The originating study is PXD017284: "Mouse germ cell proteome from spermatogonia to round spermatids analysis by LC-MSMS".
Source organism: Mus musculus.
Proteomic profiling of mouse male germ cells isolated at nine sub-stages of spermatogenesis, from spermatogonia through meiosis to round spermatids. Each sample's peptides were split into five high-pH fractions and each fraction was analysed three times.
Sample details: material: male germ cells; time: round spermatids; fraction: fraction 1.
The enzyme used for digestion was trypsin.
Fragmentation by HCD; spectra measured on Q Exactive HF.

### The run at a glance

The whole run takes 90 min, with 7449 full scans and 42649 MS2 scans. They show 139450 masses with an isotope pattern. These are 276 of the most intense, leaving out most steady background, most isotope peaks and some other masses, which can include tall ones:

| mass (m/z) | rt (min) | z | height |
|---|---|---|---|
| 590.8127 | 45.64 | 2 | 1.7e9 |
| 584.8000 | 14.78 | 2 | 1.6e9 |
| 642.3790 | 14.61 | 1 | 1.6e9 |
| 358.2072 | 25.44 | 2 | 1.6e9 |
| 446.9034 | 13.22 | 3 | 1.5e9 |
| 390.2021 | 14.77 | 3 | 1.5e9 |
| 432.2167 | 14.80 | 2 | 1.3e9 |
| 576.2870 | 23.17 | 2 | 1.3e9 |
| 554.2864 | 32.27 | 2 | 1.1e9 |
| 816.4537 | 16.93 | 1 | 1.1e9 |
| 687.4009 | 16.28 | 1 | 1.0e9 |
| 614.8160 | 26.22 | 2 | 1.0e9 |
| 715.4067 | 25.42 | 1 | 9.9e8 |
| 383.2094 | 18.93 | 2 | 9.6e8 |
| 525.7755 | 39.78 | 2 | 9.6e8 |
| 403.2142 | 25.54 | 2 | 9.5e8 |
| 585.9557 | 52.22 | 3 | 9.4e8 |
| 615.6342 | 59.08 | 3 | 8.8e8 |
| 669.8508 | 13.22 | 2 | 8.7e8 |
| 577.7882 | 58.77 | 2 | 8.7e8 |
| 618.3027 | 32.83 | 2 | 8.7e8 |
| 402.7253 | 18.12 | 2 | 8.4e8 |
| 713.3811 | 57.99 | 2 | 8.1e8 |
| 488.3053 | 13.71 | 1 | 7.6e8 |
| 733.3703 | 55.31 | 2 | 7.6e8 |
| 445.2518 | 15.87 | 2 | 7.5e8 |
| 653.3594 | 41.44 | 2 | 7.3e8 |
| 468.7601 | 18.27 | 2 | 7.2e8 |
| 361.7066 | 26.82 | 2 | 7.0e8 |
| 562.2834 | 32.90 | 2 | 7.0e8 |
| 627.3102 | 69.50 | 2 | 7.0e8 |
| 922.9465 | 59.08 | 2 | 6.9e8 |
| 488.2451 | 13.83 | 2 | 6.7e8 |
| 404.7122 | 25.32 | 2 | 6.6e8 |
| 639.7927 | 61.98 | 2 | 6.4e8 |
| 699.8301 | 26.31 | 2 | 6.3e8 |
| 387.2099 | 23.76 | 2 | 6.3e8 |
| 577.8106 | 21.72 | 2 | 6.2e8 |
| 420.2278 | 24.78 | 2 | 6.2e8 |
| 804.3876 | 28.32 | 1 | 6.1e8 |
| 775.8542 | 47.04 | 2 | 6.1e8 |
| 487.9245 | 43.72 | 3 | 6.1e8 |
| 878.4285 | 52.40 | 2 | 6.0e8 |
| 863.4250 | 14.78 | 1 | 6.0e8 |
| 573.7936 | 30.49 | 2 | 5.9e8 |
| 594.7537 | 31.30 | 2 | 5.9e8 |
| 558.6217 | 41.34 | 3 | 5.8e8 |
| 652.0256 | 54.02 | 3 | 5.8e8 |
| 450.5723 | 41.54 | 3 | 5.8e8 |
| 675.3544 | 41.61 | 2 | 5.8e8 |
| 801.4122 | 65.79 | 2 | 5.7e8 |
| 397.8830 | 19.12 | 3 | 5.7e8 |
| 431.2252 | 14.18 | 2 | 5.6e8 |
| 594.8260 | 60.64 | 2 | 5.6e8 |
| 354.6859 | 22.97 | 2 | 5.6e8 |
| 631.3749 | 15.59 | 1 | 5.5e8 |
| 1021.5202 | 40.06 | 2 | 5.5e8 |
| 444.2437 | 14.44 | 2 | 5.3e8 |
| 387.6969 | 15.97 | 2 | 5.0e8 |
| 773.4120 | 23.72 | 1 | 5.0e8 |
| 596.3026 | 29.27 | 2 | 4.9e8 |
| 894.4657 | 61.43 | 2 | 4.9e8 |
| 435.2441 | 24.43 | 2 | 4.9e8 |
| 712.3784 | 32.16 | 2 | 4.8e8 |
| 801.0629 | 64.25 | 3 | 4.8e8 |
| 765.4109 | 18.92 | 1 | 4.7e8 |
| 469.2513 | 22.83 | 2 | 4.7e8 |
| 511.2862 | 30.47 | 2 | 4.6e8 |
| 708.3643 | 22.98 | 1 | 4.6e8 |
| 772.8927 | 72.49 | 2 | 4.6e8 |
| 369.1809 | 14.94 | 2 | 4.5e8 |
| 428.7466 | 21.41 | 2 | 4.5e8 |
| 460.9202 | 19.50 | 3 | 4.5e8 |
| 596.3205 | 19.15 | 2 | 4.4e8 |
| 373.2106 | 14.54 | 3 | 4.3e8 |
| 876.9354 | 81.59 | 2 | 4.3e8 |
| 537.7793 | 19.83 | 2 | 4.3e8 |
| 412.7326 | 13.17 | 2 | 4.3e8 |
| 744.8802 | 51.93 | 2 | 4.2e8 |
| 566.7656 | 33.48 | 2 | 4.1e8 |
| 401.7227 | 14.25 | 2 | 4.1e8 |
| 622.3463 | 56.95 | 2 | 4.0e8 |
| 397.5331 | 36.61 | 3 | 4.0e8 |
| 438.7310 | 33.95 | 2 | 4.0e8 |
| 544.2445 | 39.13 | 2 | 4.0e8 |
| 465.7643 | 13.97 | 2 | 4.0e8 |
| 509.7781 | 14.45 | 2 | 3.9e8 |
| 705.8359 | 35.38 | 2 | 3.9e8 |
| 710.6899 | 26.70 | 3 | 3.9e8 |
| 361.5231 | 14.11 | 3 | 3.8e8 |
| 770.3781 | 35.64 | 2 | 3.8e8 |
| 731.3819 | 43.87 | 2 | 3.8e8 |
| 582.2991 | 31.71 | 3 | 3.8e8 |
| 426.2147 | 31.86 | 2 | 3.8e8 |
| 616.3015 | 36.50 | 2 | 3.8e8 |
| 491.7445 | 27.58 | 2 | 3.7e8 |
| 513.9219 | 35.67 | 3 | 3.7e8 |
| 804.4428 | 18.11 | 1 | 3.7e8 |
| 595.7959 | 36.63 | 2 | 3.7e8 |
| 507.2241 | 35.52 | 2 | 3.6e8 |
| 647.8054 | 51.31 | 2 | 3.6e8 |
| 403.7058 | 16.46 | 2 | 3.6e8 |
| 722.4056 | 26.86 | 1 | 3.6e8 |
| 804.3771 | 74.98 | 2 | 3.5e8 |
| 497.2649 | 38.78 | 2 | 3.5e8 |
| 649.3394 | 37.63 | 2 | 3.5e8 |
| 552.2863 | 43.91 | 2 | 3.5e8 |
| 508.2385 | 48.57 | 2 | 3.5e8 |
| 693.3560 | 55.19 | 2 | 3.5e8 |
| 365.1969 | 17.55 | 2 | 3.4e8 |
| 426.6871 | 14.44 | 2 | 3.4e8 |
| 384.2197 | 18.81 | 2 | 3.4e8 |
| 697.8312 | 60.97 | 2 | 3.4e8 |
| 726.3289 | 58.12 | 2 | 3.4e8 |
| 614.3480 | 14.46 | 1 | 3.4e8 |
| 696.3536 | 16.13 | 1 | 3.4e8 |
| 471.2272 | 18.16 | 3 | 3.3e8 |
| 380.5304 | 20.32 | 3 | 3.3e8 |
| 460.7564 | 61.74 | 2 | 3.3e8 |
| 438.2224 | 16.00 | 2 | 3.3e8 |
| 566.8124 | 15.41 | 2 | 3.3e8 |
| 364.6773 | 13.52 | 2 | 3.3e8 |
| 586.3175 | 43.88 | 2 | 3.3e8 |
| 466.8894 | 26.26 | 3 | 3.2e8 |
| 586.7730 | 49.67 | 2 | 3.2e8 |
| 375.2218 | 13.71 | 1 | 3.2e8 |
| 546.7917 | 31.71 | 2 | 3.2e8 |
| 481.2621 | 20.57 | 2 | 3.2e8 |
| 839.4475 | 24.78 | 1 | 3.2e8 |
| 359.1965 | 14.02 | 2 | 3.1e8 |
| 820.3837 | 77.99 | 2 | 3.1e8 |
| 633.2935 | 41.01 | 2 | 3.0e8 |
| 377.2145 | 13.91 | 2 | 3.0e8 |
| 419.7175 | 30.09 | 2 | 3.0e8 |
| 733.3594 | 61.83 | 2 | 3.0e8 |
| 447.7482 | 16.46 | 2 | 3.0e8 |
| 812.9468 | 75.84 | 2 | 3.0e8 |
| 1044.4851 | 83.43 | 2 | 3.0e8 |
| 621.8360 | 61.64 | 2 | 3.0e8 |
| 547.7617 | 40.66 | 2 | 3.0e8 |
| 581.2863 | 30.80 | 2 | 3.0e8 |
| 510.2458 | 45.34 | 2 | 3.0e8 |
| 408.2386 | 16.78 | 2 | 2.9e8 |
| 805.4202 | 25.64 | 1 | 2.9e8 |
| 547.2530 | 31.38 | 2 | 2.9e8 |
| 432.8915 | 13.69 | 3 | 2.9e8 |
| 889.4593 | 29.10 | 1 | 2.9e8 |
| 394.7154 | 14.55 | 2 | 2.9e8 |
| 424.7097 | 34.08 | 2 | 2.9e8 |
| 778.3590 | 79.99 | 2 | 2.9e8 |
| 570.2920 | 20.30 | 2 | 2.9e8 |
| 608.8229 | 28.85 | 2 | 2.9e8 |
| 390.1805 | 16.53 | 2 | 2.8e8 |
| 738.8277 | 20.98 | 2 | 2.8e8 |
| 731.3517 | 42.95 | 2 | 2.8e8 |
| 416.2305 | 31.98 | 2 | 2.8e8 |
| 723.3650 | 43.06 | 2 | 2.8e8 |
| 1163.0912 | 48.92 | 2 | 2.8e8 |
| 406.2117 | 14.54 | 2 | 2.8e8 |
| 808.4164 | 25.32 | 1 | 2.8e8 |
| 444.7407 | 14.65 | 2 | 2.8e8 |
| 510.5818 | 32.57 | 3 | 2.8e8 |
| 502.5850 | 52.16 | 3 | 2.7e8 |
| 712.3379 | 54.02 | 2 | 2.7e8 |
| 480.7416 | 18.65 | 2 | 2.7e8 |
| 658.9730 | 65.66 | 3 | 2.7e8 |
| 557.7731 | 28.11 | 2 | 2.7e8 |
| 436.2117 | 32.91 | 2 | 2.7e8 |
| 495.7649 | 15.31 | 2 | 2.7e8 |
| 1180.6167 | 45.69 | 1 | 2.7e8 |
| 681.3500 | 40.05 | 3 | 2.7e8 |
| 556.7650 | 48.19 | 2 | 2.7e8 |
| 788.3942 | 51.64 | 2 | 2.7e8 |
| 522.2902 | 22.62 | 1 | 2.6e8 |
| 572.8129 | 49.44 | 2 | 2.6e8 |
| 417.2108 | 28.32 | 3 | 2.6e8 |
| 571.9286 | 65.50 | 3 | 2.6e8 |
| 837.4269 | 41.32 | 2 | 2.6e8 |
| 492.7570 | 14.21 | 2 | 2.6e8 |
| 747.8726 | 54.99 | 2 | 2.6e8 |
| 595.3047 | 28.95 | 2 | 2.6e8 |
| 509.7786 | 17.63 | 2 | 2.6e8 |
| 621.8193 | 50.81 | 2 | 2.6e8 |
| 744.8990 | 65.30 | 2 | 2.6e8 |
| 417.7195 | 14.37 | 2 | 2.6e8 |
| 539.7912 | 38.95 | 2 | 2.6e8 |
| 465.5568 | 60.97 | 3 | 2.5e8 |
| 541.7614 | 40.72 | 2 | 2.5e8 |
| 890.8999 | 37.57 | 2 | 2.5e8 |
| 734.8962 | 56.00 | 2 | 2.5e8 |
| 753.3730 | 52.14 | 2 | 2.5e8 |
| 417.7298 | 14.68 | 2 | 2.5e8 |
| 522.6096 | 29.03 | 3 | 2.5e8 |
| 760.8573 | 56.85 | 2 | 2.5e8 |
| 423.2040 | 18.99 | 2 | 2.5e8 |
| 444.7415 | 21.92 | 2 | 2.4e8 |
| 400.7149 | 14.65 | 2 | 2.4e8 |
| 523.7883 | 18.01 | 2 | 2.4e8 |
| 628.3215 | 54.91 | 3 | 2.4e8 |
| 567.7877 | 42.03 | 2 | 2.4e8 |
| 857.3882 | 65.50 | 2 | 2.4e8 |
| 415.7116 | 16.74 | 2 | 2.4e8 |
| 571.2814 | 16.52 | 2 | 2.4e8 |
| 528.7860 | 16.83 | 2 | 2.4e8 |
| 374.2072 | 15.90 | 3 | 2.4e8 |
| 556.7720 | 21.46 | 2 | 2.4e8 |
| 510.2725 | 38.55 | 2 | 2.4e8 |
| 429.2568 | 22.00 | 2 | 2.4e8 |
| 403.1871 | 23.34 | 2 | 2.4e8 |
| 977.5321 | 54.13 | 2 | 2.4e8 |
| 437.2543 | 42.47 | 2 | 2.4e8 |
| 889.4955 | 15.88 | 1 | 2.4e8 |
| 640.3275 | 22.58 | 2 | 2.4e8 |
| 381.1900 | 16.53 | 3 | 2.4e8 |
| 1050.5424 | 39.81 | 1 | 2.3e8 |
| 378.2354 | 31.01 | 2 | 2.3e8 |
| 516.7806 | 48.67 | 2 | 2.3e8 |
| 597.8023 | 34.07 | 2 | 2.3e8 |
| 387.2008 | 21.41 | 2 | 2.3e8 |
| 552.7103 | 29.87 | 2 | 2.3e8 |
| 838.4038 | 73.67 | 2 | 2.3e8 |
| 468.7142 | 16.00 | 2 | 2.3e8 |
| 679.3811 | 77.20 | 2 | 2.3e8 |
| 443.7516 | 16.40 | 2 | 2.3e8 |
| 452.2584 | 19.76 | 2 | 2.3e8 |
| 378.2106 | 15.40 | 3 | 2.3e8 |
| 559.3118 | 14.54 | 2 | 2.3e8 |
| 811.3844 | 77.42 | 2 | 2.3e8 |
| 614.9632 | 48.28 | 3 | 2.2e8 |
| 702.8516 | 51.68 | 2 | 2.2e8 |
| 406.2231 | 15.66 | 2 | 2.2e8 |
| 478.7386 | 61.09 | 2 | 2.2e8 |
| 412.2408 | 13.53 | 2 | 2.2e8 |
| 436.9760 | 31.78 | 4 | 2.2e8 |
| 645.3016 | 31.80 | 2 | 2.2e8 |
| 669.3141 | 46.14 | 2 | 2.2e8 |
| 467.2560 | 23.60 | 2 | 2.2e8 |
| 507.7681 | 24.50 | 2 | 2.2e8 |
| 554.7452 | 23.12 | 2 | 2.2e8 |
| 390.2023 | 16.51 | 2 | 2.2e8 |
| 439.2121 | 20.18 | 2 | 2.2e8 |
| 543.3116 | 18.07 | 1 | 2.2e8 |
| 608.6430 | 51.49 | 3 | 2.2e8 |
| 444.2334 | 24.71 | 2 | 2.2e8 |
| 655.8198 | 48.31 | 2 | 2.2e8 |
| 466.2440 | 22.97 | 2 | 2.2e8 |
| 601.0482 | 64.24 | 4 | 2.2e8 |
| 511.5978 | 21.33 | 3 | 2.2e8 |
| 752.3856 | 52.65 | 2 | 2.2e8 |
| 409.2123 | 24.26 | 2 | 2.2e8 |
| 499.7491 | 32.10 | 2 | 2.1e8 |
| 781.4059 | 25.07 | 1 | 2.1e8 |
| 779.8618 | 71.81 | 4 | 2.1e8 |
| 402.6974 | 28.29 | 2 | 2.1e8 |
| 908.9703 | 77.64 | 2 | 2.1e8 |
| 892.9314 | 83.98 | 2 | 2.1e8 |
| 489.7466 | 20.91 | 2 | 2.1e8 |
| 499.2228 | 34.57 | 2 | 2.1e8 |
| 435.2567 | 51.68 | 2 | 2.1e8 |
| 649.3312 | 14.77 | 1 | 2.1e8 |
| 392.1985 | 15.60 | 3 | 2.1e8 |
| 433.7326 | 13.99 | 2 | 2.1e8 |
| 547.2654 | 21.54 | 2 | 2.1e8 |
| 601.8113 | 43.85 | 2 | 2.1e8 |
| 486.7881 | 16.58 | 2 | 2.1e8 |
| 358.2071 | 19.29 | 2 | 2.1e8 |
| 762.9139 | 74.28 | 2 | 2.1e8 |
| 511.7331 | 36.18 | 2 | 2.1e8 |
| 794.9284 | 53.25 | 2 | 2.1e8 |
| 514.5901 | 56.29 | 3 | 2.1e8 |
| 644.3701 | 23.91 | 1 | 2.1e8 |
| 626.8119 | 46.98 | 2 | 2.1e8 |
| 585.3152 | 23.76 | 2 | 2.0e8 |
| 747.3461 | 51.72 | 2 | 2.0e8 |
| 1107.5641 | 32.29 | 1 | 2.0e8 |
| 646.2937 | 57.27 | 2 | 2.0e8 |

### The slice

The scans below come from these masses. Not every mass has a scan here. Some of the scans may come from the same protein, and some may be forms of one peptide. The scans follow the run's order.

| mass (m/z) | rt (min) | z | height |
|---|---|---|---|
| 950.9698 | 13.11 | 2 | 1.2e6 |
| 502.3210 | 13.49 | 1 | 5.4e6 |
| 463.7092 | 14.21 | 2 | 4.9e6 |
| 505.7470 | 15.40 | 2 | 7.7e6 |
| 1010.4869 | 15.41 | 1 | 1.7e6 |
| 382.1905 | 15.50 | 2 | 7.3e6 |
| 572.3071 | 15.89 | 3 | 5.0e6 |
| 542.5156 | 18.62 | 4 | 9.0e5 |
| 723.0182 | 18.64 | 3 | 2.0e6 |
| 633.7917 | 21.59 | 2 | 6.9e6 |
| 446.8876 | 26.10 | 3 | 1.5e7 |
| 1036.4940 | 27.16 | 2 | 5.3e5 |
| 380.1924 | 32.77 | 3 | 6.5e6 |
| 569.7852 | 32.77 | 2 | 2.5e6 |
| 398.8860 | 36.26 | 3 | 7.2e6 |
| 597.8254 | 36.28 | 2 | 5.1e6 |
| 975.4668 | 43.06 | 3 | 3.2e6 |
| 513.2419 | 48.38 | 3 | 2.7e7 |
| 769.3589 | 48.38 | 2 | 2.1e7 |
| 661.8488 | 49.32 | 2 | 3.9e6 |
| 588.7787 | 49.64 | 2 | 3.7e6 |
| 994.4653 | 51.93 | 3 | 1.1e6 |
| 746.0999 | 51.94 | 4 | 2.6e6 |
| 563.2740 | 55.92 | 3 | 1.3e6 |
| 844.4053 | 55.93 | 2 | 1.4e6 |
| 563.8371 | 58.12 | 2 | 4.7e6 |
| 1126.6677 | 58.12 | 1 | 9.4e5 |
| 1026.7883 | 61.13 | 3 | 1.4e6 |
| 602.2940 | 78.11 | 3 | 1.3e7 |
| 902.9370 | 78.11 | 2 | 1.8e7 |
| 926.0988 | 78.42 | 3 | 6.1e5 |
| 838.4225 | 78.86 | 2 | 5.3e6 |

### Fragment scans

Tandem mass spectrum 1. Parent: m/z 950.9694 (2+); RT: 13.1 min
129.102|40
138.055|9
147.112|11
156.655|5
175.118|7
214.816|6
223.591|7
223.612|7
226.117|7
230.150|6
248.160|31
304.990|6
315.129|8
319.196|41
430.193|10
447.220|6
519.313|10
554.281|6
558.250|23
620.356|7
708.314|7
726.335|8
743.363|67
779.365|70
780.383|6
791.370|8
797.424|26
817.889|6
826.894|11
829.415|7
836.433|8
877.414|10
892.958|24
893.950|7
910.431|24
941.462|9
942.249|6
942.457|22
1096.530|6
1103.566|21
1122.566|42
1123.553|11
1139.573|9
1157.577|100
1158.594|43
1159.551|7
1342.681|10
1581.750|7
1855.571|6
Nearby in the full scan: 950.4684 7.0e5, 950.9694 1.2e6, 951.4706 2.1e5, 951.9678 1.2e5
Assigned peaks: 147.112 (y1 +K), 248.160 (y2 +T), 319.196 (y3 +A), 519.313 (y5 +SL), 620.356 (y6 +T), 836.433 (y8 +SE), 1157.577 (y11 +PSH), 1342.681 (y13 +GK), 892.958 (y17 2+), 430.193 (b4), 558.250 (b5 +Q), 743.363 (b7 +GK), 1581.750 (b15), 791.370 (b15 2+), 826.894 (b16 2+ +A), 877.414 (b17 2+ +T), 129.102 (y1-H2O), 230.150 (y2-H2O), 1139.573 (y11-H2O), 226.117 (b2-H2O), 726.335 (b7-NH3), 910.431 (b9-NH3), 817.889 (b16-H2O 2+), 941.462 (parent-H2O 2+), 315.129 (internal-GEQ)
Candidate sequences:
1. DKGEQGKPSHSETSLATK selected as M+1, probability 0.99
Source protein: Nuclear speckle splicing regulatory protein 1 (Nsrp1, Q5NCR9)

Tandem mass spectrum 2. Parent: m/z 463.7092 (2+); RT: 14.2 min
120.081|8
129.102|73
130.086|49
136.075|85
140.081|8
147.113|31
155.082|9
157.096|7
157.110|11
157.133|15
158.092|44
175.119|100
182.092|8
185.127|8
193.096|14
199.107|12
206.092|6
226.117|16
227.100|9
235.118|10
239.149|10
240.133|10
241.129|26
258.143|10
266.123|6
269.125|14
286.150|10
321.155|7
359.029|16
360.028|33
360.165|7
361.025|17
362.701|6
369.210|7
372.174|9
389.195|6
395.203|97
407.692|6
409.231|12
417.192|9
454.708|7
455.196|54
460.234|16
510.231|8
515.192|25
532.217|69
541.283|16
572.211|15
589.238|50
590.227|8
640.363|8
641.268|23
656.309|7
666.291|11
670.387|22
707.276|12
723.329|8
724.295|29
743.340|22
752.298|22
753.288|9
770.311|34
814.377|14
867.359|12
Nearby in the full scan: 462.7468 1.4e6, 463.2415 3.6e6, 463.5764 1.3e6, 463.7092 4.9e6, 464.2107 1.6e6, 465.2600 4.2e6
Assigned peaks: 175.119 (y1 +R), 395.203 (y3 +GY), 510.231 (y4 +D), 641.268 (y5 +M), 770.311 (y6 +E), 286.150 (b2 +RE), 417.192 (b3 +M), 532.217 (b4 +D), 589.238 (b5 +G), 752.298 (b6 +Y), 157.110 (y1-H2O), 158.092 (y1-NH3), 321.155 (y2-NH3), 753.288 (y6-NH3), 269.125 (b2-NH3), 515.192 (b4-NH3), 572.211 (b5-NH3), 389.195 (a3), 454.708 (parent-H2O 2+), 455.196 (parent-NH3 2+), 136.075 (imm Y)
Candidate sequences:
1. REMDGYR, probability 0.99
Source protein: UDP-glucose:glycoprotein glucosyltransferase 1 (Uggt1, Q6P5E4)

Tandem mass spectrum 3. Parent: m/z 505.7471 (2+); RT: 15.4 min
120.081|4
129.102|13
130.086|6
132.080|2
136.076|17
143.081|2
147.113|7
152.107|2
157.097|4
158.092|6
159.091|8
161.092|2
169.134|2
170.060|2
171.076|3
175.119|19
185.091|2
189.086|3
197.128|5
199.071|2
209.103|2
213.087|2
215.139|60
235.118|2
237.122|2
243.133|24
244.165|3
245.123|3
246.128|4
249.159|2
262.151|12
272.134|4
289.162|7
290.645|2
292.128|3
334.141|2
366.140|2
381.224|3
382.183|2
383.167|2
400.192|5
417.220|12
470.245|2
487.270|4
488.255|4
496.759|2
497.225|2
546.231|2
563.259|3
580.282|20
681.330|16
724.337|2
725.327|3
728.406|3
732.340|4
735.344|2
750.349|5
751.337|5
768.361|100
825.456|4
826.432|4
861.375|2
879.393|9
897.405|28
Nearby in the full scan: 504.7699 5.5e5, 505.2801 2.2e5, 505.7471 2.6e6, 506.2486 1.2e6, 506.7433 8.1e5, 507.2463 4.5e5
Assigned peaks: 175.119 (y1 +R), 289.162 (y2 +N), 417.220 (y3 +Q), 580.282 (y4 +Y), 290.645 (y4 2+), 681.330 (y5 +T), 768.361 (y6 +S), 897.405 (y7 +E), 243.133 (b2 +LE), 158.092 (y1-NH3), 272.134 (y2-NH3), 400.192 (y3-NH3), 563.259 (y4-NH3), 750.349 (y6-H2O), 751.337 (y6-NH3), 879.393 (y7-H2O), 215.139 (a2), 161.092 (internal-ST-CO), 171.076 (internal-ST-H2O), 189.086 (internal-ST), 292.128 (internal-YQ), 136.076 (imm Y)
Candidate sequences:
1. LESTYQNR, probability 0.99
Source protein: Protein phosphatase Slingshot homolog 2 (Ssh2, Q5SW75)

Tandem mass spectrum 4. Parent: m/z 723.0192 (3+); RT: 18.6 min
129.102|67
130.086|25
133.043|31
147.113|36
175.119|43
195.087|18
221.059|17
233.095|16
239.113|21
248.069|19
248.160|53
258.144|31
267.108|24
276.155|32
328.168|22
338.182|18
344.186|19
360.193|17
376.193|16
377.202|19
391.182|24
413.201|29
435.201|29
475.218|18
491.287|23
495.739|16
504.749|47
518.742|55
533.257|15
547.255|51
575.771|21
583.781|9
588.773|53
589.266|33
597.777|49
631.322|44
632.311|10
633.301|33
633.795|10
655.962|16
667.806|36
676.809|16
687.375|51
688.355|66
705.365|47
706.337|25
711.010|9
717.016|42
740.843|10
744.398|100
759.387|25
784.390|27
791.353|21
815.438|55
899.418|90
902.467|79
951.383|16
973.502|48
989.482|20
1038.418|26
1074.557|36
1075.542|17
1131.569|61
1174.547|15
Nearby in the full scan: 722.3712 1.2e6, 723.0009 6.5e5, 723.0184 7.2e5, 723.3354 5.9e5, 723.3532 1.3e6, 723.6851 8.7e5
Assigned peaks: 175.119 (y1 +R), 376.193 (y3 +SN), 687.375 (y6 +PTL), 344.186 (y6 2+), 744.398 (y7 +G), 815.438 (y8 +A), 902.467 (y9 +S), 973.502 (y10 +A), 1074.557 (y11 +T), 1131.569 (y12 +G), 784.390 (b6), 899.418 (b7 +N[+0.9840]), 518.742 (b8 2+ +H), 547.255 (b9 2+ +G), 597.777 (b10 2+ +T), 633.301 (b11 2+ +A), 676.809 (b12 2+ +S), 740.843 (b14 2+ +AG), 588.773 (b10-H2O 2+), 589.266 (b10-NH3 2+), 667.806 (b12-H2O 2+), 717.016 (parent-H2O 3+), 195.087 (internal-HG)
Candidate sequences:
1. LRQEQEN[+0.9840]HGTASAGPTLSNR, probability 0.95
Source protein: Protein phosphatase Slingshot homolog 2 (Ssh2, Q5SW75)

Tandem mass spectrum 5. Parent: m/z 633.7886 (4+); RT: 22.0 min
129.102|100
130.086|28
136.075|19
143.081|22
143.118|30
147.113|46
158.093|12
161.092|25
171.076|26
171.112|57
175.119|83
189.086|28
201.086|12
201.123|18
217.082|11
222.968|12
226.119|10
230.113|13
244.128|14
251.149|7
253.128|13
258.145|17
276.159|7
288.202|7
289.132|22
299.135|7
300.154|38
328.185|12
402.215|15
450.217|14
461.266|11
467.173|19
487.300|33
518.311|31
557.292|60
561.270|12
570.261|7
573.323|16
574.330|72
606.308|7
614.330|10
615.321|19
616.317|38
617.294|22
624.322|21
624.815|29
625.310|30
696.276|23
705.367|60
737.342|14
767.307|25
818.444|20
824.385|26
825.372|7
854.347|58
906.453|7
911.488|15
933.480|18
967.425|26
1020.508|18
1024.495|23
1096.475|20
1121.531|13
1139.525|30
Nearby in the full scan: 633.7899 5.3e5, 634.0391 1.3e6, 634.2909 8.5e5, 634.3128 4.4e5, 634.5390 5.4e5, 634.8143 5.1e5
Assigned peaks: 175.119 (y1 +R), 487.300 (y4 +PSK), 574.330 (y5 +S), 705.367 (y6 +M), 818.444 (y7 +L), 933.480 (y8 +D), 1020.508 (y9 +S), 189.086 (b2 +ST), 158.093 (y1-NH3), 171.076 (b2-H2O), 299.135 (b3-H2O), 161.092 (a2)
Candidate sequences:
1. STQSENQHQGAQDTSDLMSPSKR, probability 0.90
Source protein: Integrator complex subunit 10 (Ints10, Q8K2A7)
Another precursor seems to contribute: VAELSATQC[+57.0215]C[+57.0215]K, 2+, precursor 633.79. Ions: 147.113 (y1), 171.112 (b2), 300.154 (b3), 467.173 (y3), 696.276 (y5), 854.347 (y7), 967.425 (y8), 1096.475 (y9)

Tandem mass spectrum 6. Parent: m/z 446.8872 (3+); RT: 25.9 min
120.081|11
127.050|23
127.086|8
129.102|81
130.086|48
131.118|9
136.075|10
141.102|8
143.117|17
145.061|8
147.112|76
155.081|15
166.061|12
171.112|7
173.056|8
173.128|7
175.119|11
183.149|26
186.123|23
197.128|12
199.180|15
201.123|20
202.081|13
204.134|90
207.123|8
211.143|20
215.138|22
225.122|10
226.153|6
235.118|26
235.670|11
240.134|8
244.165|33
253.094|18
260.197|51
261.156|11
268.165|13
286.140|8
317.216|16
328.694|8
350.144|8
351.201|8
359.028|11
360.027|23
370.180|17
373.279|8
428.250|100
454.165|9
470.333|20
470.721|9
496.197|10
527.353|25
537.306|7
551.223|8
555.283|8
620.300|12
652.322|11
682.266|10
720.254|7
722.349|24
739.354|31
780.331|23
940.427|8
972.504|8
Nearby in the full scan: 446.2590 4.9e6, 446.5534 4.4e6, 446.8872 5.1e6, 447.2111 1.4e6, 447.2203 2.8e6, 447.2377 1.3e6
Assigned peaks: 147.112 (y1 +K), 244.165 (y2 +P), 739.354 (y6), 370.180 (y6 2+), 940.427 (y8 +SN), 470.721 (y8 2+), 173.056 (b2 +GD), 286.140 (b3 +I), 129.102 (y1-H2O), 130.086 (y1-NH3), 226.153 (y2-H2O), 145.061 (a2)
Candidate sequences:
1. GDILSNPC[+57.0215]HTPK, probability 0.85
Source protein: Protein phosphatase Slingshot homolog 2 (Ssh2, Q5SW75)

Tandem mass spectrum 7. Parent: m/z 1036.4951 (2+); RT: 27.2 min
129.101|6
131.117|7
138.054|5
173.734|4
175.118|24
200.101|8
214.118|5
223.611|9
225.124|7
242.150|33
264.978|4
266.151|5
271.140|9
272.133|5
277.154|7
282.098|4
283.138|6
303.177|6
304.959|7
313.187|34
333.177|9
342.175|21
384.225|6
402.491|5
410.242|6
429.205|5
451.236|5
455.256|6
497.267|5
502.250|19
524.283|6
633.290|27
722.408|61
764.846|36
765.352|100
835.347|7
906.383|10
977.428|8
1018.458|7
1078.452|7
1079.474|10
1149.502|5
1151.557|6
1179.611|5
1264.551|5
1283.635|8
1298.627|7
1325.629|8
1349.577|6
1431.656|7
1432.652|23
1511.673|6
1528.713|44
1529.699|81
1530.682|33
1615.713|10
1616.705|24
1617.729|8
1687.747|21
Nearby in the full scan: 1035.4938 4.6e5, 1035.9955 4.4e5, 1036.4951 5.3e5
Assigned peaks: nothing assigned
Candidate sequences: unassigned

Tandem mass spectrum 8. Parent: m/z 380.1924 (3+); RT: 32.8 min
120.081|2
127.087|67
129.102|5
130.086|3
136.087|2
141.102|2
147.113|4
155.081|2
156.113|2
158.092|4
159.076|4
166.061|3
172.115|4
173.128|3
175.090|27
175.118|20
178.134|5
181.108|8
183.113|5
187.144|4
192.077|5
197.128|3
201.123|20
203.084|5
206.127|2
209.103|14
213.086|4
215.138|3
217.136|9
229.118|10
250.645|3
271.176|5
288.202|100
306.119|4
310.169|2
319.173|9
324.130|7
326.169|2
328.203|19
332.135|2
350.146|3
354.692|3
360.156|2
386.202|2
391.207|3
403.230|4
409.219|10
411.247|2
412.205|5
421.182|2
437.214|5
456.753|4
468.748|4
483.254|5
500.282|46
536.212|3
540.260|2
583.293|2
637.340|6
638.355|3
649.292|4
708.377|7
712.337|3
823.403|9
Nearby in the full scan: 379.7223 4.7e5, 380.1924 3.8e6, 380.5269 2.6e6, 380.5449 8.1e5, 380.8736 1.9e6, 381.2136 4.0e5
Assigned peaks: 175.118 (y1 +R), 288.202 (y2 +I), 403.230 (y3 +D), 500.282 (y4 +P), 250.645 (y4 2+), 637.340 (y5 +H), 319.173 (y5 2+), 708.377 (y6 +A), 354.692 (y6 2+), 823.403 (y7 +D), 412.205 (y7 2+), 468.748 (y8 2+ +L), 203.084 (b2 +AM), 158.092 (y1-NH3), 271.176 (y2-NH3), 386.202 (y3-NH3), 483.254 (y4-NH3), 310.169 (y5-H2O 2+), 175.090 (a2), 181.108 (internal-AH-CO), 201.123 (internal-LD-CO), 209.103 (internal-AH), 213.086 (internal-PD), 229.118 (internal-LD), 324.130 (internal-DAH), 326.169 (internal-PDI), 350.146 (internal-HPD), 360.156 (internal-MLD), 421.182 (internal-DAHP), 437.214 (internal-LDAH)
Candidate sequences:
1. AMLDAHPDIR, probability 0.99
Source protein: Protein-tyrosine sulfotransferase 1 (Tpst1, O70281)

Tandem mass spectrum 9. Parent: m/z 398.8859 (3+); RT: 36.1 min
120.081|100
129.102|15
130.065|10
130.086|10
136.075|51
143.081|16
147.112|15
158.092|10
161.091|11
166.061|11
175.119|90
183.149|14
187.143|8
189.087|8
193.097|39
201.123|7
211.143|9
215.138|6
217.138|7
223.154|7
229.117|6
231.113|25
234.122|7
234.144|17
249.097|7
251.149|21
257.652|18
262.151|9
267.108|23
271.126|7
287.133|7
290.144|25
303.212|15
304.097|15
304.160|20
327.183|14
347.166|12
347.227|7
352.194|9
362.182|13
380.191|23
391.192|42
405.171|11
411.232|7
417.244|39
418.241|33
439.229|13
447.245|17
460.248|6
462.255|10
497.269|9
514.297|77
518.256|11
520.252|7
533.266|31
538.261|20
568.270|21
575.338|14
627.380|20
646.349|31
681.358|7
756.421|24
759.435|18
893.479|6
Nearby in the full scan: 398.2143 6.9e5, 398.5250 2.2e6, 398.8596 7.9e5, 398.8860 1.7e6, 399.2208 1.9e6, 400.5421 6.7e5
Assigned peaks: 175.119 (y1 +R), 304.160 (y2 +E), 417.244 (y3 +L), 514.297 (y4 +P), 257.652 (y4 2+), 627.380 (y5 +L), 756.421 (y6 +E), 893.479 (y7 +H), 447.245 (y7 2+), 189.087 (b2 +ST), 439.229 (b4 +IH), 568.270 (b5 +E), 681.358 (b6 +L), 158.092 (y1-NH3), 287.133 (y2-NH3), 497.269 (y4-NH3), 161.091 (a2), 411.232 (a4), 352.194 (internal-TIH), 362.182 (internal-IHE-H2O), 380.191 (internal-IHE)
Candidate sequences:
1. STIHELPLER, probability 0.99
Source protein: Protein phosphatase Slingshot homolog 2 (Ssh2, Q5SW75)

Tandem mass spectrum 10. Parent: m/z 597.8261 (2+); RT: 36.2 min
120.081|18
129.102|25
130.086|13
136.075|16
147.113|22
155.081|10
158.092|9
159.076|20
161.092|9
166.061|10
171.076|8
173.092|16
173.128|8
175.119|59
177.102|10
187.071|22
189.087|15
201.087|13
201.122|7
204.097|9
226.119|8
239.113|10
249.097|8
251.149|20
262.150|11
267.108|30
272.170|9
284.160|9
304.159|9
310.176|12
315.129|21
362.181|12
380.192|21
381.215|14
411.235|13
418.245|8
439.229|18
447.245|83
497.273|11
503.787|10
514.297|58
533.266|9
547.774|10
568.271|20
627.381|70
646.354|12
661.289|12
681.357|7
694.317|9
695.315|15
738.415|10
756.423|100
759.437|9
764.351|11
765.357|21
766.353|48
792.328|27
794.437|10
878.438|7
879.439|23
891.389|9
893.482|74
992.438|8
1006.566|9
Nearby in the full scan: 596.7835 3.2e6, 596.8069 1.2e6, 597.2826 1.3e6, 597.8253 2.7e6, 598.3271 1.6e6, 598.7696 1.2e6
The same neutral mass as scan 9, at another charge and at about the same time. The peaks in common include that scan's b6, y1, y2, y4, y5, y6, y7 and y7 2+.
Assigned peaks: 175.119 (y1 +R), 304.159 (y2 +E), 514.297 (y4 +PL), 627.381 (y5 +L), 756.423 (y6 +E), 893.482 (y7 +H), 447.245 (y7 2+), 1006.566 (y8 +I), 503.787 (y8 2+), 189.087 (b2 +ST), 439.229 (b4 +IH), 568.271 (b5 +E), 681.357 (b6 +L), 158.092 (y1-NH3), 497.273 (y4-NH3), 738.415 (y6-H2O), 171.076 (b2-H2O), 284.160 (b3-H2O), 161.092 (a2), 411.235 (a4), 239.113 (internal-HE-CO), 249.097 (internal-HE-H2O), 251.149 (internal-IH), 267.108 (internal-HE), 362.181 (internal-IHE-H2O), 380.192 (internal-IHE)
Candidate sequences:
1. STIHELPLER, probability 0.99
Source protein: Protein phosphatase Slingshot homolog 2 (Ssh2, Q5SW75)

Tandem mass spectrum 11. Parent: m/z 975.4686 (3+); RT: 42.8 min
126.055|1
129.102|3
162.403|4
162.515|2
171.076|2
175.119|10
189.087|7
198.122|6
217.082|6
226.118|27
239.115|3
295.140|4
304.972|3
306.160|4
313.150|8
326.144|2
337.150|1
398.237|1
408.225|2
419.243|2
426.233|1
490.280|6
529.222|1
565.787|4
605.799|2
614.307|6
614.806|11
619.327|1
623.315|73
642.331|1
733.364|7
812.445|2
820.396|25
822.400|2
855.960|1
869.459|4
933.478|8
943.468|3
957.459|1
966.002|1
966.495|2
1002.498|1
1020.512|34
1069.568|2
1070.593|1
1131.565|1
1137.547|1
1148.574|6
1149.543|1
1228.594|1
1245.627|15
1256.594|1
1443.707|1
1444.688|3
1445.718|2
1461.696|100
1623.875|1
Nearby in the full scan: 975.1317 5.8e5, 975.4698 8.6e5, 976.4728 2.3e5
Assigned peaks: nothing assigned
Candidate sequences: none found

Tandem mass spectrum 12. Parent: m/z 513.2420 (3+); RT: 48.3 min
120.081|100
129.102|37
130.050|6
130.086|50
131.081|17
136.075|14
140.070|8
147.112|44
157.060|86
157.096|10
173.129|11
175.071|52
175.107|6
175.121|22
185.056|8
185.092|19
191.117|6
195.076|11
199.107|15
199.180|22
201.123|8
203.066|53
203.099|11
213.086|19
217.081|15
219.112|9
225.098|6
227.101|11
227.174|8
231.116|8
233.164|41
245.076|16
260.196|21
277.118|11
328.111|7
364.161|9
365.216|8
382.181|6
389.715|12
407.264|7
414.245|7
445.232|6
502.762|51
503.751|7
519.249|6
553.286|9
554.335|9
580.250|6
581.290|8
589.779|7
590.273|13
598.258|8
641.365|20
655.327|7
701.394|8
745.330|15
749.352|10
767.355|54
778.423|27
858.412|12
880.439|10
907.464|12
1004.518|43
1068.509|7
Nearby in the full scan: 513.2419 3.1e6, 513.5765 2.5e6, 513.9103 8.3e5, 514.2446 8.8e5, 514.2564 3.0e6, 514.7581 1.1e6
Assigned peaks: 147.112 (y1 +K), 260.196 (y2 +L), 407.264 (y3 +F), 554.335 (y4 +F), 641.365 (y5 +S), 778.423 (y6 +H), 389.715 (y6 2+), 907.464 (y7 +E), 1004.518 (y8 +P), 502.762 (y8 2+), 553.286 (y9 2+ +T), 203.066 (b2 +SD), 129.102 (y1-H2O), 130.086 (y1-NH3), 445.232 (y7-H2O 2+), 185.056 (b2-H2O), 175.071 (a2), 199.107 (internal-TP), 217.081 (internal-DE-CO), 225.098 (internal-HS), 227.101 (internal-PE), 245.076 (internal-DE), 364.161 (internal-PEH), 598.258 (internal-PEHSF), 745.330 (internal-PEHSFF), 120.081 (imm F)
Candidate sequences:
1. SDETTPEHSFFLK, probability 0.99
Source protein: Protein phosphatase Slingshot homolog 2 (Ssh2, Q5SW75)

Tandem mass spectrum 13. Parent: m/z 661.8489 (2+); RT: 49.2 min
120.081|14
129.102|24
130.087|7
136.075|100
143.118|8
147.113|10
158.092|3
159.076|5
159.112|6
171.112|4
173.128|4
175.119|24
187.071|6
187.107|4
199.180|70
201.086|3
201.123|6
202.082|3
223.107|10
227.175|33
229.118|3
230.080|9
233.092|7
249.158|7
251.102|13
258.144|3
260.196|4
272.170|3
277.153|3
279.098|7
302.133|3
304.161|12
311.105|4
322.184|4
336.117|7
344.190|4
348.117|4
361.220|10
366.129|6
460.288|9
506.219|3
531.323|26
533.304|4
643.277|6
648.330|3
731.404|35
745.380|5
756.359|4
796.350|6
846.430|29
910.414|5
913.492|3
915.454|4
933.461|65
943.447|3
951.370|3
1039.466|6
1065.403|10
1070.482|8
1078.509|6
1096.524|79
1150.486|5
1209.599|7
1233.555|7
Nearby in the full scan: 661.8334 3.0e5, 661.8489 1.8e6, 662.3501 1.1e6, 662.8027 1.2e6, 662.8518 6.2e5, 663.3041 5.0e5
Assigned peaks: 175.119 (y1 +R), 361.220 (y3 +SV), 460.288 (y4 +V), 531.323 (y5 +A), 731.404 (y7 +AE), 846.430 (y8 +D), 933.461 (y9 +S), 1096.524 (y10 +Y), 1209.599 (y11 +L), 227.175 (b2 +LL), 158.092 (y1-NH3), 344.190 (y3-NH3), 915.454 (y9-H2O), 1078.509 (y10-H2O), 199.180 (a2), 143.118 (internal-AV-CO), 159.076 (internal-DA-CO), 159.112 (internal-VS-CO), 171.112 (internal-AV), 187.071 (internal-DA), 187.107 (internal-VS), 201.086 (internal-AE), 223.107 (internal-YS-CO), 233.092 (internal-YS-H2O), 249.158 (internal-LY-CO), 251.102 (internal-YS), 258.144 (internal-AVS), 277.153 (internal-LY), 348.117 (internal-YSD-H2O), 366.129 (internal-YSD), 136.075 (imm Y)
Candidate sequences:
1. LLYSDAEAVSVR, probability 0.99
Source protein: Transcription initiation factor TFIID subunit 7-like (Taf7l, Q9D3R9)

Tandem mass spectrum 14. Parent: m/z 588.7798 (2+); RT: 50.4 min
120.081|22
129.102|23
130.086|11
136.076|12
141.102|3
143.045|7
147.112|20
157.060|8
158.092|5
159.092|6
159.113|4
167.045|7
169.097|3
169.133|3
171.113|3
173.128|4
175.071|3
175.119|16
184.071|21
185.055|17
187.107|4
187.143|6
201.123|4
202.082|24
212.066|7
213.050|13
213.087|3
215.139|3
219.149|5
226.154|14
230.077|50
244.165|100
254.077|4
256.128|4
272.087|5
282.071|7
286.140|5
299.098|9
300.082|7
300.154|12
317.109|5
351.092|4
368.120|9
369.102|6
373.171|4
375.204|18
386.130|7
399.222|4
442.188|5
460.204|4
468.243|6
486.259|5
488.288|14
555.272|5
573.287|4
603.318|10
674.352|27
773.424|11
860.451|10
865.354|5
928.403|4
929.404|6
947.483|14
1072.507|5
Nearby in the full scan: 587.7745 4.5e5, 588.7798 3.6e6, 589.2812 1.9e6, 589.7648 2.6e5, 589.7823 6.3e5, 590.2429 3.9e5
Assigned peaks: 147.112 (y1 +K), 244.165 (y2 +P), 375.204 (y3 +M), 488.288 (y4 +L), 603.318 (y5 +D), 674.352 (y6 +A), 773.424 (y7 +V), 860.451 (y8 +S), 947.483 (y9 +S), 230.077 (b2 +ND), 317.109 (b3 +S), 129.102 (y1-H2O), 130.086 (y1-NH3), 226.154 (y2-H2O), 212.066 (b2-H2O), 213.050 (b2-NH3), 299.098 (b3-H2O), 300.082 (b3-NH3), 386.130 (b4-H2O), 202.082 (a2), 157.060 (internal-SS-H2O), 159.113 (internal-SV-CO), 169.097 (internal-SV-H2O), 171.113 (internal-VA), 175.071 (internal-SS), 187.107 (internal-SV), 286.140 (internal-VAD), 300.154 (internal-ADL), 373.171 (internal-SVAD), 399.222 (internal-VADL)
Candidate sequences:
1. NDSSVADLMPK, probability 0.99
Source protein: Protein phosphatase Slingshot homolog 2 (Ssh2, Q5SW75)

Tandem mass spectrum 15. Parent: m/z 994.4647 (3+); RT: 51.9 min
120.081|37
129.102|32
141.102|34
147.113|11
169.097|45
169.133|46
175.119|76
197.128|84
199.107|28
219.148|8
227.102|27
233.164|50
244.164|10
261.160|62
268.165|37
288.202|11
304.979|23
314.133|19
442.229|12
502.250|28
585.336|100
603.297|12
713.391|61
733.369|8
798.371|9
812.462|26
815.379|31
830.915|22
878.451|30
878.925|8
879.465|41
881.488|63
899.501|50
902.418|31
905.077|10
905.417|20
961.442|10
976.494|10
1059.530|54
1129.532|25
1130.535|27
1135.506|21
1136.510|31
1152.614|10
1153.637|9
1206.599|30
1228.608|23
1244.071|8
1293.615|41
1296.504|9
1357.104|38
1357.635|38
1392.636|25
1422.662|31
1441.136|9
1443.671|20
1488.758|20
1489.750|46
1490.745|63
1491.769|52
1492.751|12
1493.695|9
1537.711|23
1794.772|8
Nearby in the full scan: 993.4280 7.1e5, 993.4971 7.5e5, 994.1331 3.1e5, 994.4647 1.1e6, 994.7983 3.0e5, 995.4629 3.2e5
Assigned peaks: 175.119 (y1 +R), 585.336 (y5), 713.391 (y6 +Q), 812.462 (y7 +V), 899.501 (y8 +S), 1059.530 (y9 +C[+57.0215]), 1206.599 (y10 +F), 1293.615 (y11 +S), 1422.662 (y12 +E), 1537.711 (y13 +D), 1794.772 (y15 +EQ), 1136.510 (y19 2+), 1244.071 (y21 2+ +SK), 1357.104 (y23 2+ +PE), 905.077 (y23 3+), 1392.636 (y24 2+ +A), 1441.136 (y25 2+ +P), 197.128 (b2 +VP), 268.165 (b3 +A), 961.442 (b17 2+), 881.488 (y8-H2O), 169.133 (a2), 141.102 (internal-PA-CO), 169.097 (internal-PA), 199.107 (internal-PE-CO), 227.102 (internal-PE), 314.133 (internal-PES), 442.229 (internal-PESK), 120.081 (imm F), 905.417 (y23 3+ isotope)
Candidate sequences:
1. VPAPESKPGHWEQDESFC[+57.0215]SVQPELAR selected as M+1, probability 0.99
Source protein: Protein phosphatase Slingshot homolog 2 (Ssh2, Q5SW75)

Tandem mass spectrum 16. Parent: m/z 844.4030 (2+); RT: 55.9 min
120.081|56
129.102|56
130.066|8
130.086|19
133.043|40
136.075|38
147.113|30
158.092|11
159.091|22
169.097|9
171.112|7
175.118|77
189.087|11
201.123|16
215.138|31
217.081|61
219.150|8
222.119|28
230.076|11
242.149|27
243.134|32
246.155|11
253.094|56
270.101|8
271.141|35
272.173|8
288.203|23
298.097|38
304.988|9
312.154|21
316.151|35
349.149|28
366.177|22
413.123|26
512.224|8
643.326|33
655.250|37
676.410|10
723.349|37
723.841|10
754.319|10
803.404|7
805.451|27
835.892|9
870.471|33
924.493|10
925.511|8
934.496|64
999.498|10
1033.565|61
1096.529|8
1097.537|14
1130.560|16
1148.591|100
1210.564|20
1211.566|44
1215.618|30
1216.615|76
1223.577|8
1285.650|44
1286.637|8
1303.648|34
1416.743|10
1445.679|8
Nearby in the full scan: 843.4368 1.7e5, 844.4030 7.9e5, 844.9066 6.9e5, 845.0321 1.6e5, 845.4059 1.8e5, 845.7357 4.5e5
Assigned peaks: 175.118 (y1 +R), 288.203 (y2 +L), 676.410 (y5 +QFI), 805.451 (y6 +E), 934.496 (y7 +E), 1033.565 (y8 +V), 1148.591 (y9 +D), 1285.650 (y10 +H), 643.326 (y10 2+), 1445.679 (y11 +C[+57.0215]), 723.349 (y11 2+), 243.134 (b2 +LE), 655.250 (b5 +C[+57.0215]HD), 754.319 (b6 +V), 158.092 (y1-NH3), 215.138 (a2), 835.892 (parent-NH3 2+), 413.123 (internal-C[+57.0215]HD), 120.081 (imm F), 133.043 (imm C(cam))
Candidate sequences:
1. LEC[+57.0215]HDVEEQFILR, probability 0.99
Source protein: Transcription initiation factor TFIID subunit 7-like (Taf7l, Q9D3R9)

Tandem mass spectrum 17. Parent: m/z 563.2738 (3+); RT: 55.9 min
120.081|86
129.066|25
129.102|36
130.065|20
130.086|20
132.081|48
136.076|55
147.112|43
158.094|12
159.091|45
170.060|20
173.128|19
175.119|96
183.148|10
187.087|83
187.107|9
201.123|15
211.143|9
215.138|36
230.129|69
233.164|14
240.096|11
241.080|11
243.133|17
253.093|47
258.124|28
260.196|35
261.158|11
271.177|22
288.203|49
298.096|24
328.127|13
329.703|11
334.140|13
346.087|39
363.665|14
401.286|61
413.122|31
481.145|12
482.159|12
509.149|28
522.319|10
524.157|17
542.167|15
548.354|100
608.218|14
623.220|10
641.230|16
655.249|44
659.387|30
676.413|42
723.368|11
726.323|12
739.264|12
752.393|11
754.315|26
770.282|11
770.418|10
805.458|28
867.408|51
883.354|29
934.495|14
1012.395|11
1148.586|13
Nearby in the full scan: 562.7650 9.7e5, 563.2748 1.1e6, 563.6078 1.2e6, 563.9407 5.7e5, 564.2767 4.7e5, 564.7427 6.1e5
The same neutral mass as scan 16, at another charge and at about the same time. Recurring here: scan 16's b5, b6, y1, y2, y5, y6, y7 and y9.
Assigned peaks: 175.119 (y1 +R), 288.203 (y2 +L), 401.286 (y3 +I), 548.354 (y4 +F), 676.413 (y5 +Q), 805.458 (y6 +E), 934.495 (y7 +E), 1148.586 (y9 +DV), 243.133 (b2 +LE), 655.249 (b5 +C[+57.0215]HD), 328.127 (b5 2+), 754.315 (b6 +V), 883.354 (b7 +E), 1012.395 (b8 +E), 158.094 (y1-NH3), 271.177 (y2-NH3), 659.387 (y5-NH3), 215.138 (a2), 726.323 (a6), 233.164 (internal-FI-CO), 253.093 (internal-HD), 261.158 (internal-FI), 298.096 (internal-C[+57.0215]H), 413.122 (internal-C[+57.0215]HD), 542.167 (internal-EC[+57.0215]HD), 120.081 (imm F)
Candidate sequences:
1. LEC[+57.0215]HDVEEQFILR, probability 0.99
Source protein: Transcription initiation factor TFIID subunit 7-like (Taf7l, Q9D3R9)

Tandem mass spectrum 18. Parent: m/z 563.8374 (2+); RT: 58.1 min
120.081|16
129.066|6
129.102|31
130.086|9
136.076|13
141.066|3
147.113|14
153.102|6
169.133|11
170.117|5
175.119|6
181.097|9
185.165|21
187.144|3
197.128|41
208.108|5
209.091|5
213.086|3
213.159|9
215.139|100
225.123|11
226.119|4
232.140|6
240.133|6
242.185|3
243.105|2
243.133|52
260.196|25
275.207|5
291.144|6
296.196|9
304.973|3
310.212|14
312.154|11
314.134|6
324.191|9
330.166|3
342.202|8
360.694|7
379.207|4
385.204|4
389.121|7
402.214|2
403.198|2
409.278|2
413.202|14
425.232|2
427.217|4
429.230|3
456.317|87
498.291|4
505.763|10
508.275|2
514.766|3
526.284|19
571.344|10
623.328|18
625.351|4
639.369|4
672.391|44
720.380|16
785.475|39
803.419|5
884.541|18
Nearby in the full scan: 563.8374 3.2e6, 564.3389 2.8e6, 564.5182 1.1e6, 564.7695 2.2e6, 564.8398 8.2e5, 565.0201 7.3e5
Assigned peaks: 147.113 (y1 +K), 260.196 (y2 +I), 456.317 (y4 +PV), 571.344 (y5 +D), 672.391 (y6 +T), 785.475 (y7 +I), 884.541 (y8 +V), 243.133 (b2 +EL), 342.202 (b3 +V), 129.102 (y1-H2O), 130.086 (y1-NH3), 242.185 (y2-H2O), 225.123 (b2-H2O), 324.191 (b3-H2O), 215.139 (a2), 169.133 (internal-PV-CO), 185.165 (internal-LV-CO), 197.128 (internal-PV), 213.086 (internal-DP), 213.159 (internal-LV), 310.212 (internal-PVI), 312.154 (internal-DPV), 314.134 (internal-TDP), 330.166 (internal-ITD), 413.202 (internal-TDPV), 427.217 (internal-ITDP), 429.230 (internal-VITD)
Candidate sequences:
1. ELVITDPVIK, probability 0.99
Source protein: Arginine-glutamic acid dipeptide repeats protein (Rere, Q80TZ9)

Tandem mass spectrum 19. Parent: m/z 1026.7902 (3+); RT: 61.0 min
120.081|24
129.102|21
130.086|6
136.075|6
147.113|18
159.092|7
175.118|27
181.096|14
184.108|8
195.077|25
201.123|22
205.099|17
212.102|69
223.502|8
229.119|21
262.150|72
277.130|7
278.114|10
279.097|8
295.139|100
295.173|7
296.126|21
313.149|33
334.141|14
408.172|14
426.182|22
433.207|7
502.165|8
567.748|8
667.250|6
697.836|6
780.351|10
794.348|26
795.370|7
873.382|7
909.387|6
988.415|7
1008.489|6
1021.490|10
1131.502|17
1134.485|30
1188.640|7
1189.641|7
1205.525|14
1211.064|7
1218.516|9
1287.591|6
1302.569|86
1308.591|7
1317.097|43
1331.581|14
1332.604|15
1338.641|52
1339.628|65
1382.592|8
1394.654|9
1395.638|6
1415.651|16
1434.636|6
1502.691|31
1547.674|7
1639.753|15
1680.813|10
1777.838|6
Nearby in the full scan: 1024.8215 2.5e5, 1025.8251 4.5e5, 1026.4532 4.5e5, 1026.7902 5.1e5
Assigned peaks: 175.118 (y1 +R), 262.150 (y2 +S), 794.348 (y7), 909.387 (y8 +D), 1134.485 (y10 +PQ), 567.748 (y10 2+), 1205.525 (y11 +A), 1302.569 (y12 +P), 1415.651 (y13 +L), 1502.691 (y14 +S), 1639.753 (y15 +H), 1211.064 (y21 2+), 1317.097 (y23 2+ +PD), 1382.592 (y24 2+ +M), 212.102 (b2 +NP), 313.149 (b3 +T), 1308.591 (y23-NH3 2+), 195.077 (b2-NH3), 295.139 (b3-H2O), 296.126 (b3-NH3), 426.182 (b4-H2O), 184.108 (a2), 201.123 (internal-SL)
Candidate sequences:
1. NPTMPDC[+57.0215]ELLEHHSLPAPQDC[+57.0215]LGSDSR selected as M+2, probability 0.99
Source protein: Protein phosphatase Slingshot homolog 2 (Ssh2, Q5SW75)

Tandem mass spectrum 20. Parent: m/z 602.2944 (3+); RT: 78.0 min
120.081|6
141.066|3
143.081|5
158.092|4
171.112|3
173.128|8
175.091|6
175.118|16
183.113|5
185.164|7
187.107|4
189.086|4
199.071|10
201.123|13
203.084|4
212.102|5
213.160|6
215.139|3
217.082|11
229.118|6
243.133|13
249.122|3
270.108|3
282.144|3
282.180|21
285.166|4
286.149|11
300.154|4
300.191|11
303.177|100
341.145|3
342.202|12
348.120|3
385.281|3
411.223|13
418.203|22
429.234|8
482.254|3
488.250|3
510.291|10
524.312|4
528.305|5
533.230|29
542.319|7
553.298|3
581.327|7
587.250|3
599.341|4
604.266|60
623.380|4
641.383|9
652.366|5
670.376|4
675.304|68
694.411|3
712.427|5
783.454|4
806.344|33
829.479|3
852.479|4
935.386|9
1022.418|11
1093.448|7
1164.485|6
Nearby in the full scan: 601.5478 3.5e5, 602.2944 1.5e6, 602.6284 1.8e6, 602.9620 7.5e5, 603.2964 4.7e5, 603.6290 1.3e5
Assigned peaks: 175.118 (y1 +R), 303.177 (y2 +Q), 418.203 (y3 +D), 533.230 (y4 +D), 604.266 (y5 +A), 675.304 (y6 +A), 806.344 (y7 +M), 935.386 (y8 +E), 1022.418 (y9 +S), 1093.448 (y10 +A), 1164.485 (y11 +A), 201.123 (b2 +LS), 300.191 (b3 +V), 542.319 (b5 +IE), 641.383 (b6 +V), 712.427 (b7 +A), 783.454 (b8 +A), 158.092 (y1-NH3), 285.166 (y2-H2O), 286.149 (y2-NH3), 183.113 (b2-H2O), 282.180 (b3-H2O), 623.380 (b6-H2O), 694.411 (b7-H2O), 852.479 (b9-H2O), 173.128 (a2), 143.081 (internal-AA), 171.112 (internal-VA), 175.091 (internal-MA-CO), 185.164 (internal-VI-CO), 187.107 (internal-SV), 189.086 (internal-SE-CO), 199.071 (internal-SE-H2O), 203.084 (internal-MA), 213.160 (internal-VI), 215.139 (internal-IE-CO), 217.082 (internal-SE), 229.118 (internal-EV), 243.133 (internal-IE), 282.144 (internal-EVA-H2O), 300.154 (internal-EVA), 342.202 (internal-VIE), 348.120 (internal-SEM), 429.234 (internal-SVIE)
Candidate sequences:
1. LSVIEVAASEMAADDQR, probability 0.98
Source protein: Protein phosphatase Slingshot homolog 2 (Ssh2, Q5SW75)

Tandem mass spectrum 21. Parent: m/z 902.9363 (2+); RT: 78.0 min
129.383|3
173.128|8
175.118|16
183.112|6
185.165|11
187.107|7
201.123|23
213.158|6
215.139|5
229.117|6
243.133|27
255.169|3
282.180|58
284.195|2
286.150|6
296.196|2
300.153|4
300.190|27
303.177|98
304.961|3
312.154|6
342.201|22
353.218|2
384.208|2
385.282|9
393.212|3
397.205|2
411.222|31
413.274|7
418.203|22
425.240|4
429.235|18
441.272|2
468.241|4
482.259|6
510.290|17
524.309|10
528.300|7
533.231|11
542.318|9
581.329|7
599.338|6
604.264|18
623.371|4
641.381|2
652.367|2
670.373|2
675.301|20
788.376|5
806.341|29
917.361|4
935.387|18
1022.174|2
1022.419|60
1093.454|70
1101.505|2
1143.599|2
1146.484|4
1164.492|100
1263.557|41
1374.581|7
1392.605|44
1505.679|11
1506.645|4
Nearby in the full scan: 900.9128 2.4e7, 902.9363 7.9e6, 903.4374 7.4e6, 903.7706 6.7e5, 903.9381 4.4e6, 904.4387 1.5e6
Same neutral mass as scan 20, at another charge and at about the same time. The peaks in common include that scan's y4, y5, y6, y7, y8, y9, y10 and y11.
Assigned peaks: 175.118 (y1 +R), 303.177 (y2 +Q), 418.203 (y3 +D), 533.231 (y4 +D), 604.264 (y5 +A), 675.301 (y6 +A), 806.341 (y7 +M), 935.387 (y8 +E), 1022.419 (y9 +S), 1093.454 (y10 +A), 1164.492 (y11 +A), 1263.557 (y12 +V), 1392.605 (y13 +E), 1505.679 (y14 +I), 201.123 (b2 +LS), 300.190 (b3 +V), 413.274 (b4 +I), 542.318 (b5 +E), 641.381 (b6 +V), 286.150 (y2-NH3), 1146.484 (y11-H2O), 1374.581 (y13-H2O), 183.112 (b2-H2O), 282.180 (b3-H2O), 524.309 (b5-H2O), 623.371 (b6-H2O), 173.128 (a2), 385.282 (a4), 185.165 (internal-VI-CO), 187.107 (internal-SV), 213.158 (internal-VI), 215.139 (internal-IE-CO), 229.117 (internal-EV), 243.133 (internal-IE), 300.153 (internal-EVA), 342.201 (internal-VIE), 429.235 (internal-SVIE), 441.272 (internal-VIEV)
Candidate sequences:
1. LSVIEVAASEMAADDQR, probability 0.99
Source protein: Protein phosphatase Slingshot homolog 2 (Ssh2, Q5SW75)

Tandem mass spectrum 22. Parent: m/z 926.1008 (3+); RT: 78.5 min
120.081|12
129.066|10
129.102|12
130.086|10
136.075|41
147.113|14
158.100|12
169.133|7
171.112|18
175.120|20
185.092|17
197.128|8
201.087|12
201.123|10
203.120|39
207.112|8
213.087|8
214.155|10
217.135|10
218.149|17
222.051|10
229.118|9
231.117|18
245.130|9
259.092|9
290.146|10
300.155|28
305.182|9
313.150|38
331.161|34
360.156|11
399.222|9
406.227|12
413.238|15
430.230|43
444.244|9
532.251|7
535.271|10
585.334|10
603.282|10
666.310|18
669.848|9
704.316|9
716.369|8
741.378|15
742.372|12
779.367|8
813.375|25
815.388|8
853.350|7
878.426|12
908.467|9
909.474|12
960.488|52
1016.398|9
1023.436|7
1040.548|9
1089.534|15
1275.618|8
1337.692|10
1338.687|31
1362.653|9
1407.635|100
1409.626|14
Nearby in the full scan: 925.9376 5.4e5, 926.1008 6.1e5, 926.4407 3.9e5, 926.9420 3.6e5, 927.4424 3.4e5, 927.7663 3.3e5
Assigned peaks: 175.120 (y1 +R), 290.146 (y2 +D), 532.251 (y4 +NQ), 603.282 (y5 +A), 716.369 (y6 +L), 960.488 (y8 +PF), 1089.534 (y9 +E), 1275.618 (y11 +SV), 1362.653 (y12 +S), 1016.398 (b10), 120.081 (imm F)
Candidate sequences:
1. GSPC[+57.0215]PSETEAPSLVSSVEPFLANQDR selected as M+2, probability 0.90
Source protein: Mitochondrial nucleoid-associated protein 1 (Mtnap1, Q6PIX9)

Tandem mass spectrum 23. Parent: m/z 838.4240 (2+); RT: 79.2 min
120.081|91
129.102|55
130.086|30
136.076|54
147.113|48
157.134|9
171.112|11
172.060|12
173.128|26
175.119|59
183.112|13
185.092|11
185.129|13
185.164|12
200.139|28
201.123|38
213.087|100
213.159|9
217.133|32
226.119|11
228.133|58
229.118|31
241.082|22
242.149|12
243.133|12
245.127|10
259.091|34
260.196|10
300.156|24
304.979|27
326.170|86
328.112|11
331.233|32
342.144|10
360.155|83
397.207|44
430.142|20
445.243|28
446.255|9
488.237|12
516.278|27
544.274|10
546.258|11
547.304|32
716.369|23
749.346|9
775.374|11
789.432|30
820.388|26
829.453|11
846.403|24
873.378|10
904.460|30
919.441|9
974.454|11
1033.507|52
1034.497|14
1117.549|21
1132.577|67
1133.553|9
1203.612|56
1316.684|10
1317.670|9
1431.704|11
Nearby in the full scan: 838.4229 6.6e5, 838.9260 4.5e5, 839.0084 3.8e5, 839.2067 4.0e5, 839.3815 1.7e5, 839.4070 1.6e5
Assigned peaks: 147.113 (y1 +K), 260.196 (y2 +L), 331.233 (y3 +A), 446.255 (y4 +D), 547.304 (y5 +T), 789.432 (y7 +LE), 904.460 (y8 +D), 1033.507 (y9 +E), 1132.577 (y10 +V), 1203.612 (y11 +A), 1316.684 (y12 +L), 1431.704 (y13 +D), 716.369 (y13 2+), 245.127 (b2 +FP), 360.155 (b3 +D), 544.274 (b5 +LA), 129.102 (y1-H2O), 130.086 (y1-NH3), 342.144 (b3-H2O), 217.133 (a2), 516.278 (a5), 300.156 (internal-DLA), 326.170 (internal-PDL), 397.207 (internal-PDLA), 120.081 (imm F)
Candidate sequences:
1. FPDLAVEDLETDALK, probability 0.99
Source protein: Protein phosphatase Slingshot homolog 2 (Ssh2, Q5SW75)

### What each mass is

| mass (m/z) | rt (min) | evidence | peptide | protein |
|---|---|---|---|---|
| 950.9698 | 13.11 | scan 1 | DKGEQGKPSHSETSLATK selected as M+1 | Nsrp1 |
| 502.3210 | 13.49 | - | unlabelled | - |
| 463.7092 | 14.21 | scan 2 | REMDGYR | Uggt1 |
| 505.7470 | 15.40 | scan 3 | LESTYQNR | Ssh2 |
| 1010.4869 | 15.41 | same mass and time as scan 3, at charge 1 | LESTYQNR | Ssh2 |
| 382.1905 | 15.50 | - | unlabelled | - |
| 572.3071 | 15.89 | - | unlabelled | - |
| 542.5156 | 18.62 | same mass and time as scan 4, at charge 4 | LRQEQEN[+0.9840]HGTASAGPTLSNR | Ssh2 |
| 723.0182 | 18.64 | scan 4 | LRQEQEN[+0.9840]HGTASAGPTLSNR | Ssh2 |
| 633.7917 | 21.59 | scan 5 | STQSENQHQGAQDTSDLMSPSKR | Ints10 |
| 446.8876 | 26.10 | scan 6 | GDILSNPC[+57.0215]HTPK | Ssh2 |
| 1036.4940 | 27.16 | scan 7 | unlabelled | - |
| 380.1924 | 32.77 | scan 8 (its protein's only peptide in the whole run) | AMLDAHPDIR | Tpst1 (rests on one peptide) |
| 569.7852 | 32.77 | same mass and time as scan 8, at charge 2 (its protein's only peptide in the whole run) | AMLDAHPDIR | Tpst1 (rests on one peptide) |
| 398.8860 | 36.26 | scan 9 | STIHELPLER | Ssh2 |
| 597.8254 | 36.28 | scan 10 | STIHELPLER | Ssh2 |
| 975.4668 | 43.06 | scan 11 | unlabelled | - |
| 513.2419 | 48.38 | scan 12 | SDETTPEHSFFLK | Ssh2 |
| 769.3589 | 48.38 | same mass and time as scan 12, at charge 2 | SDETTPEHSFFLK | Ssh2 |
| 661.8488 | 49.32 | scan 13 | LLYSDAEAVSVR | Taf7l |
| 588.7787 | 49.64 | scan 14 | NDSSVADLMPK | Ssh2 |
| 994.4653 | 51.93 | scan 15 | VPAPESKPGHWEQDESFC[+57.0215]SVQPELAR selected as M+1 | Ssh2 |
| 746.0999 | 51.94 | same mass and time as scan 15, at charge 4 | VPAPESKPGHWEQDESFC[+57.0215]SVQPELAR selected as M+1 | Ssh2 |
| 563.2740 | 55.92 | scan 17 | LEC[+57.0215]HDVEEQFILR | Taf7l |
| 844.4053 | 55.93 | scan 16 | LEC[+57.0215]HDVEEQFILR | Taf7l |
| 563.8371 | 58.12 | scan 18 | ELVITDPVIK | Rere |
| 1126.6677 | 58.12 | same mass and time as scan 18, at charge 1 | ELVITDPVIK | Rere |
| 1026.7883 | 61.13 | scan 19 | NPTMPDC[+57.0215]ELLEHHSLPAPQDC[+57.0215]LGSDSR selected as M+2 | Ssh2 |
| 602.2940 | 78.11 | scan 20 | LSVIEVAASEMAADDQR | Ssh2 |
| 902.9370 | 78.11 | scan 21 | LSVIEVAASEMAADDQR | Ssh2 |
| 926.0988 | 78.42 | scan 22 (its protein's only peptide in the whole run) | GSPC[+57.0215]PSETEAPSLVSSVEPFLANQDR selected as M+2 | Mtnap1 (rests on one peptide) |
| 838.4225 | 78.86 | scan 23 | FPDLAVEDLETDALK | Ssh2 |

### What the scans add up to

- Scans 3, 4, 6, 9, 10, 12, 14, 15, 19, 20, 21 and 23: 10 peptides of Protein phosphatase Slingshot homolog 2 (Ssh2, Q5SW75). These scans cover residues 96-103, 589-603, 689-705, 770-781, 783-818, 877-896, 901-911, 914-926 and 951-977 of its 1423 residues.
- Scans 13, 16 and 17: 2 peptides of Transcription initiation factor TFIID subunit 7-like (Taf7l, Q9D3R9). These scans cover residues 101-113 and 277-288 of its 471 residues.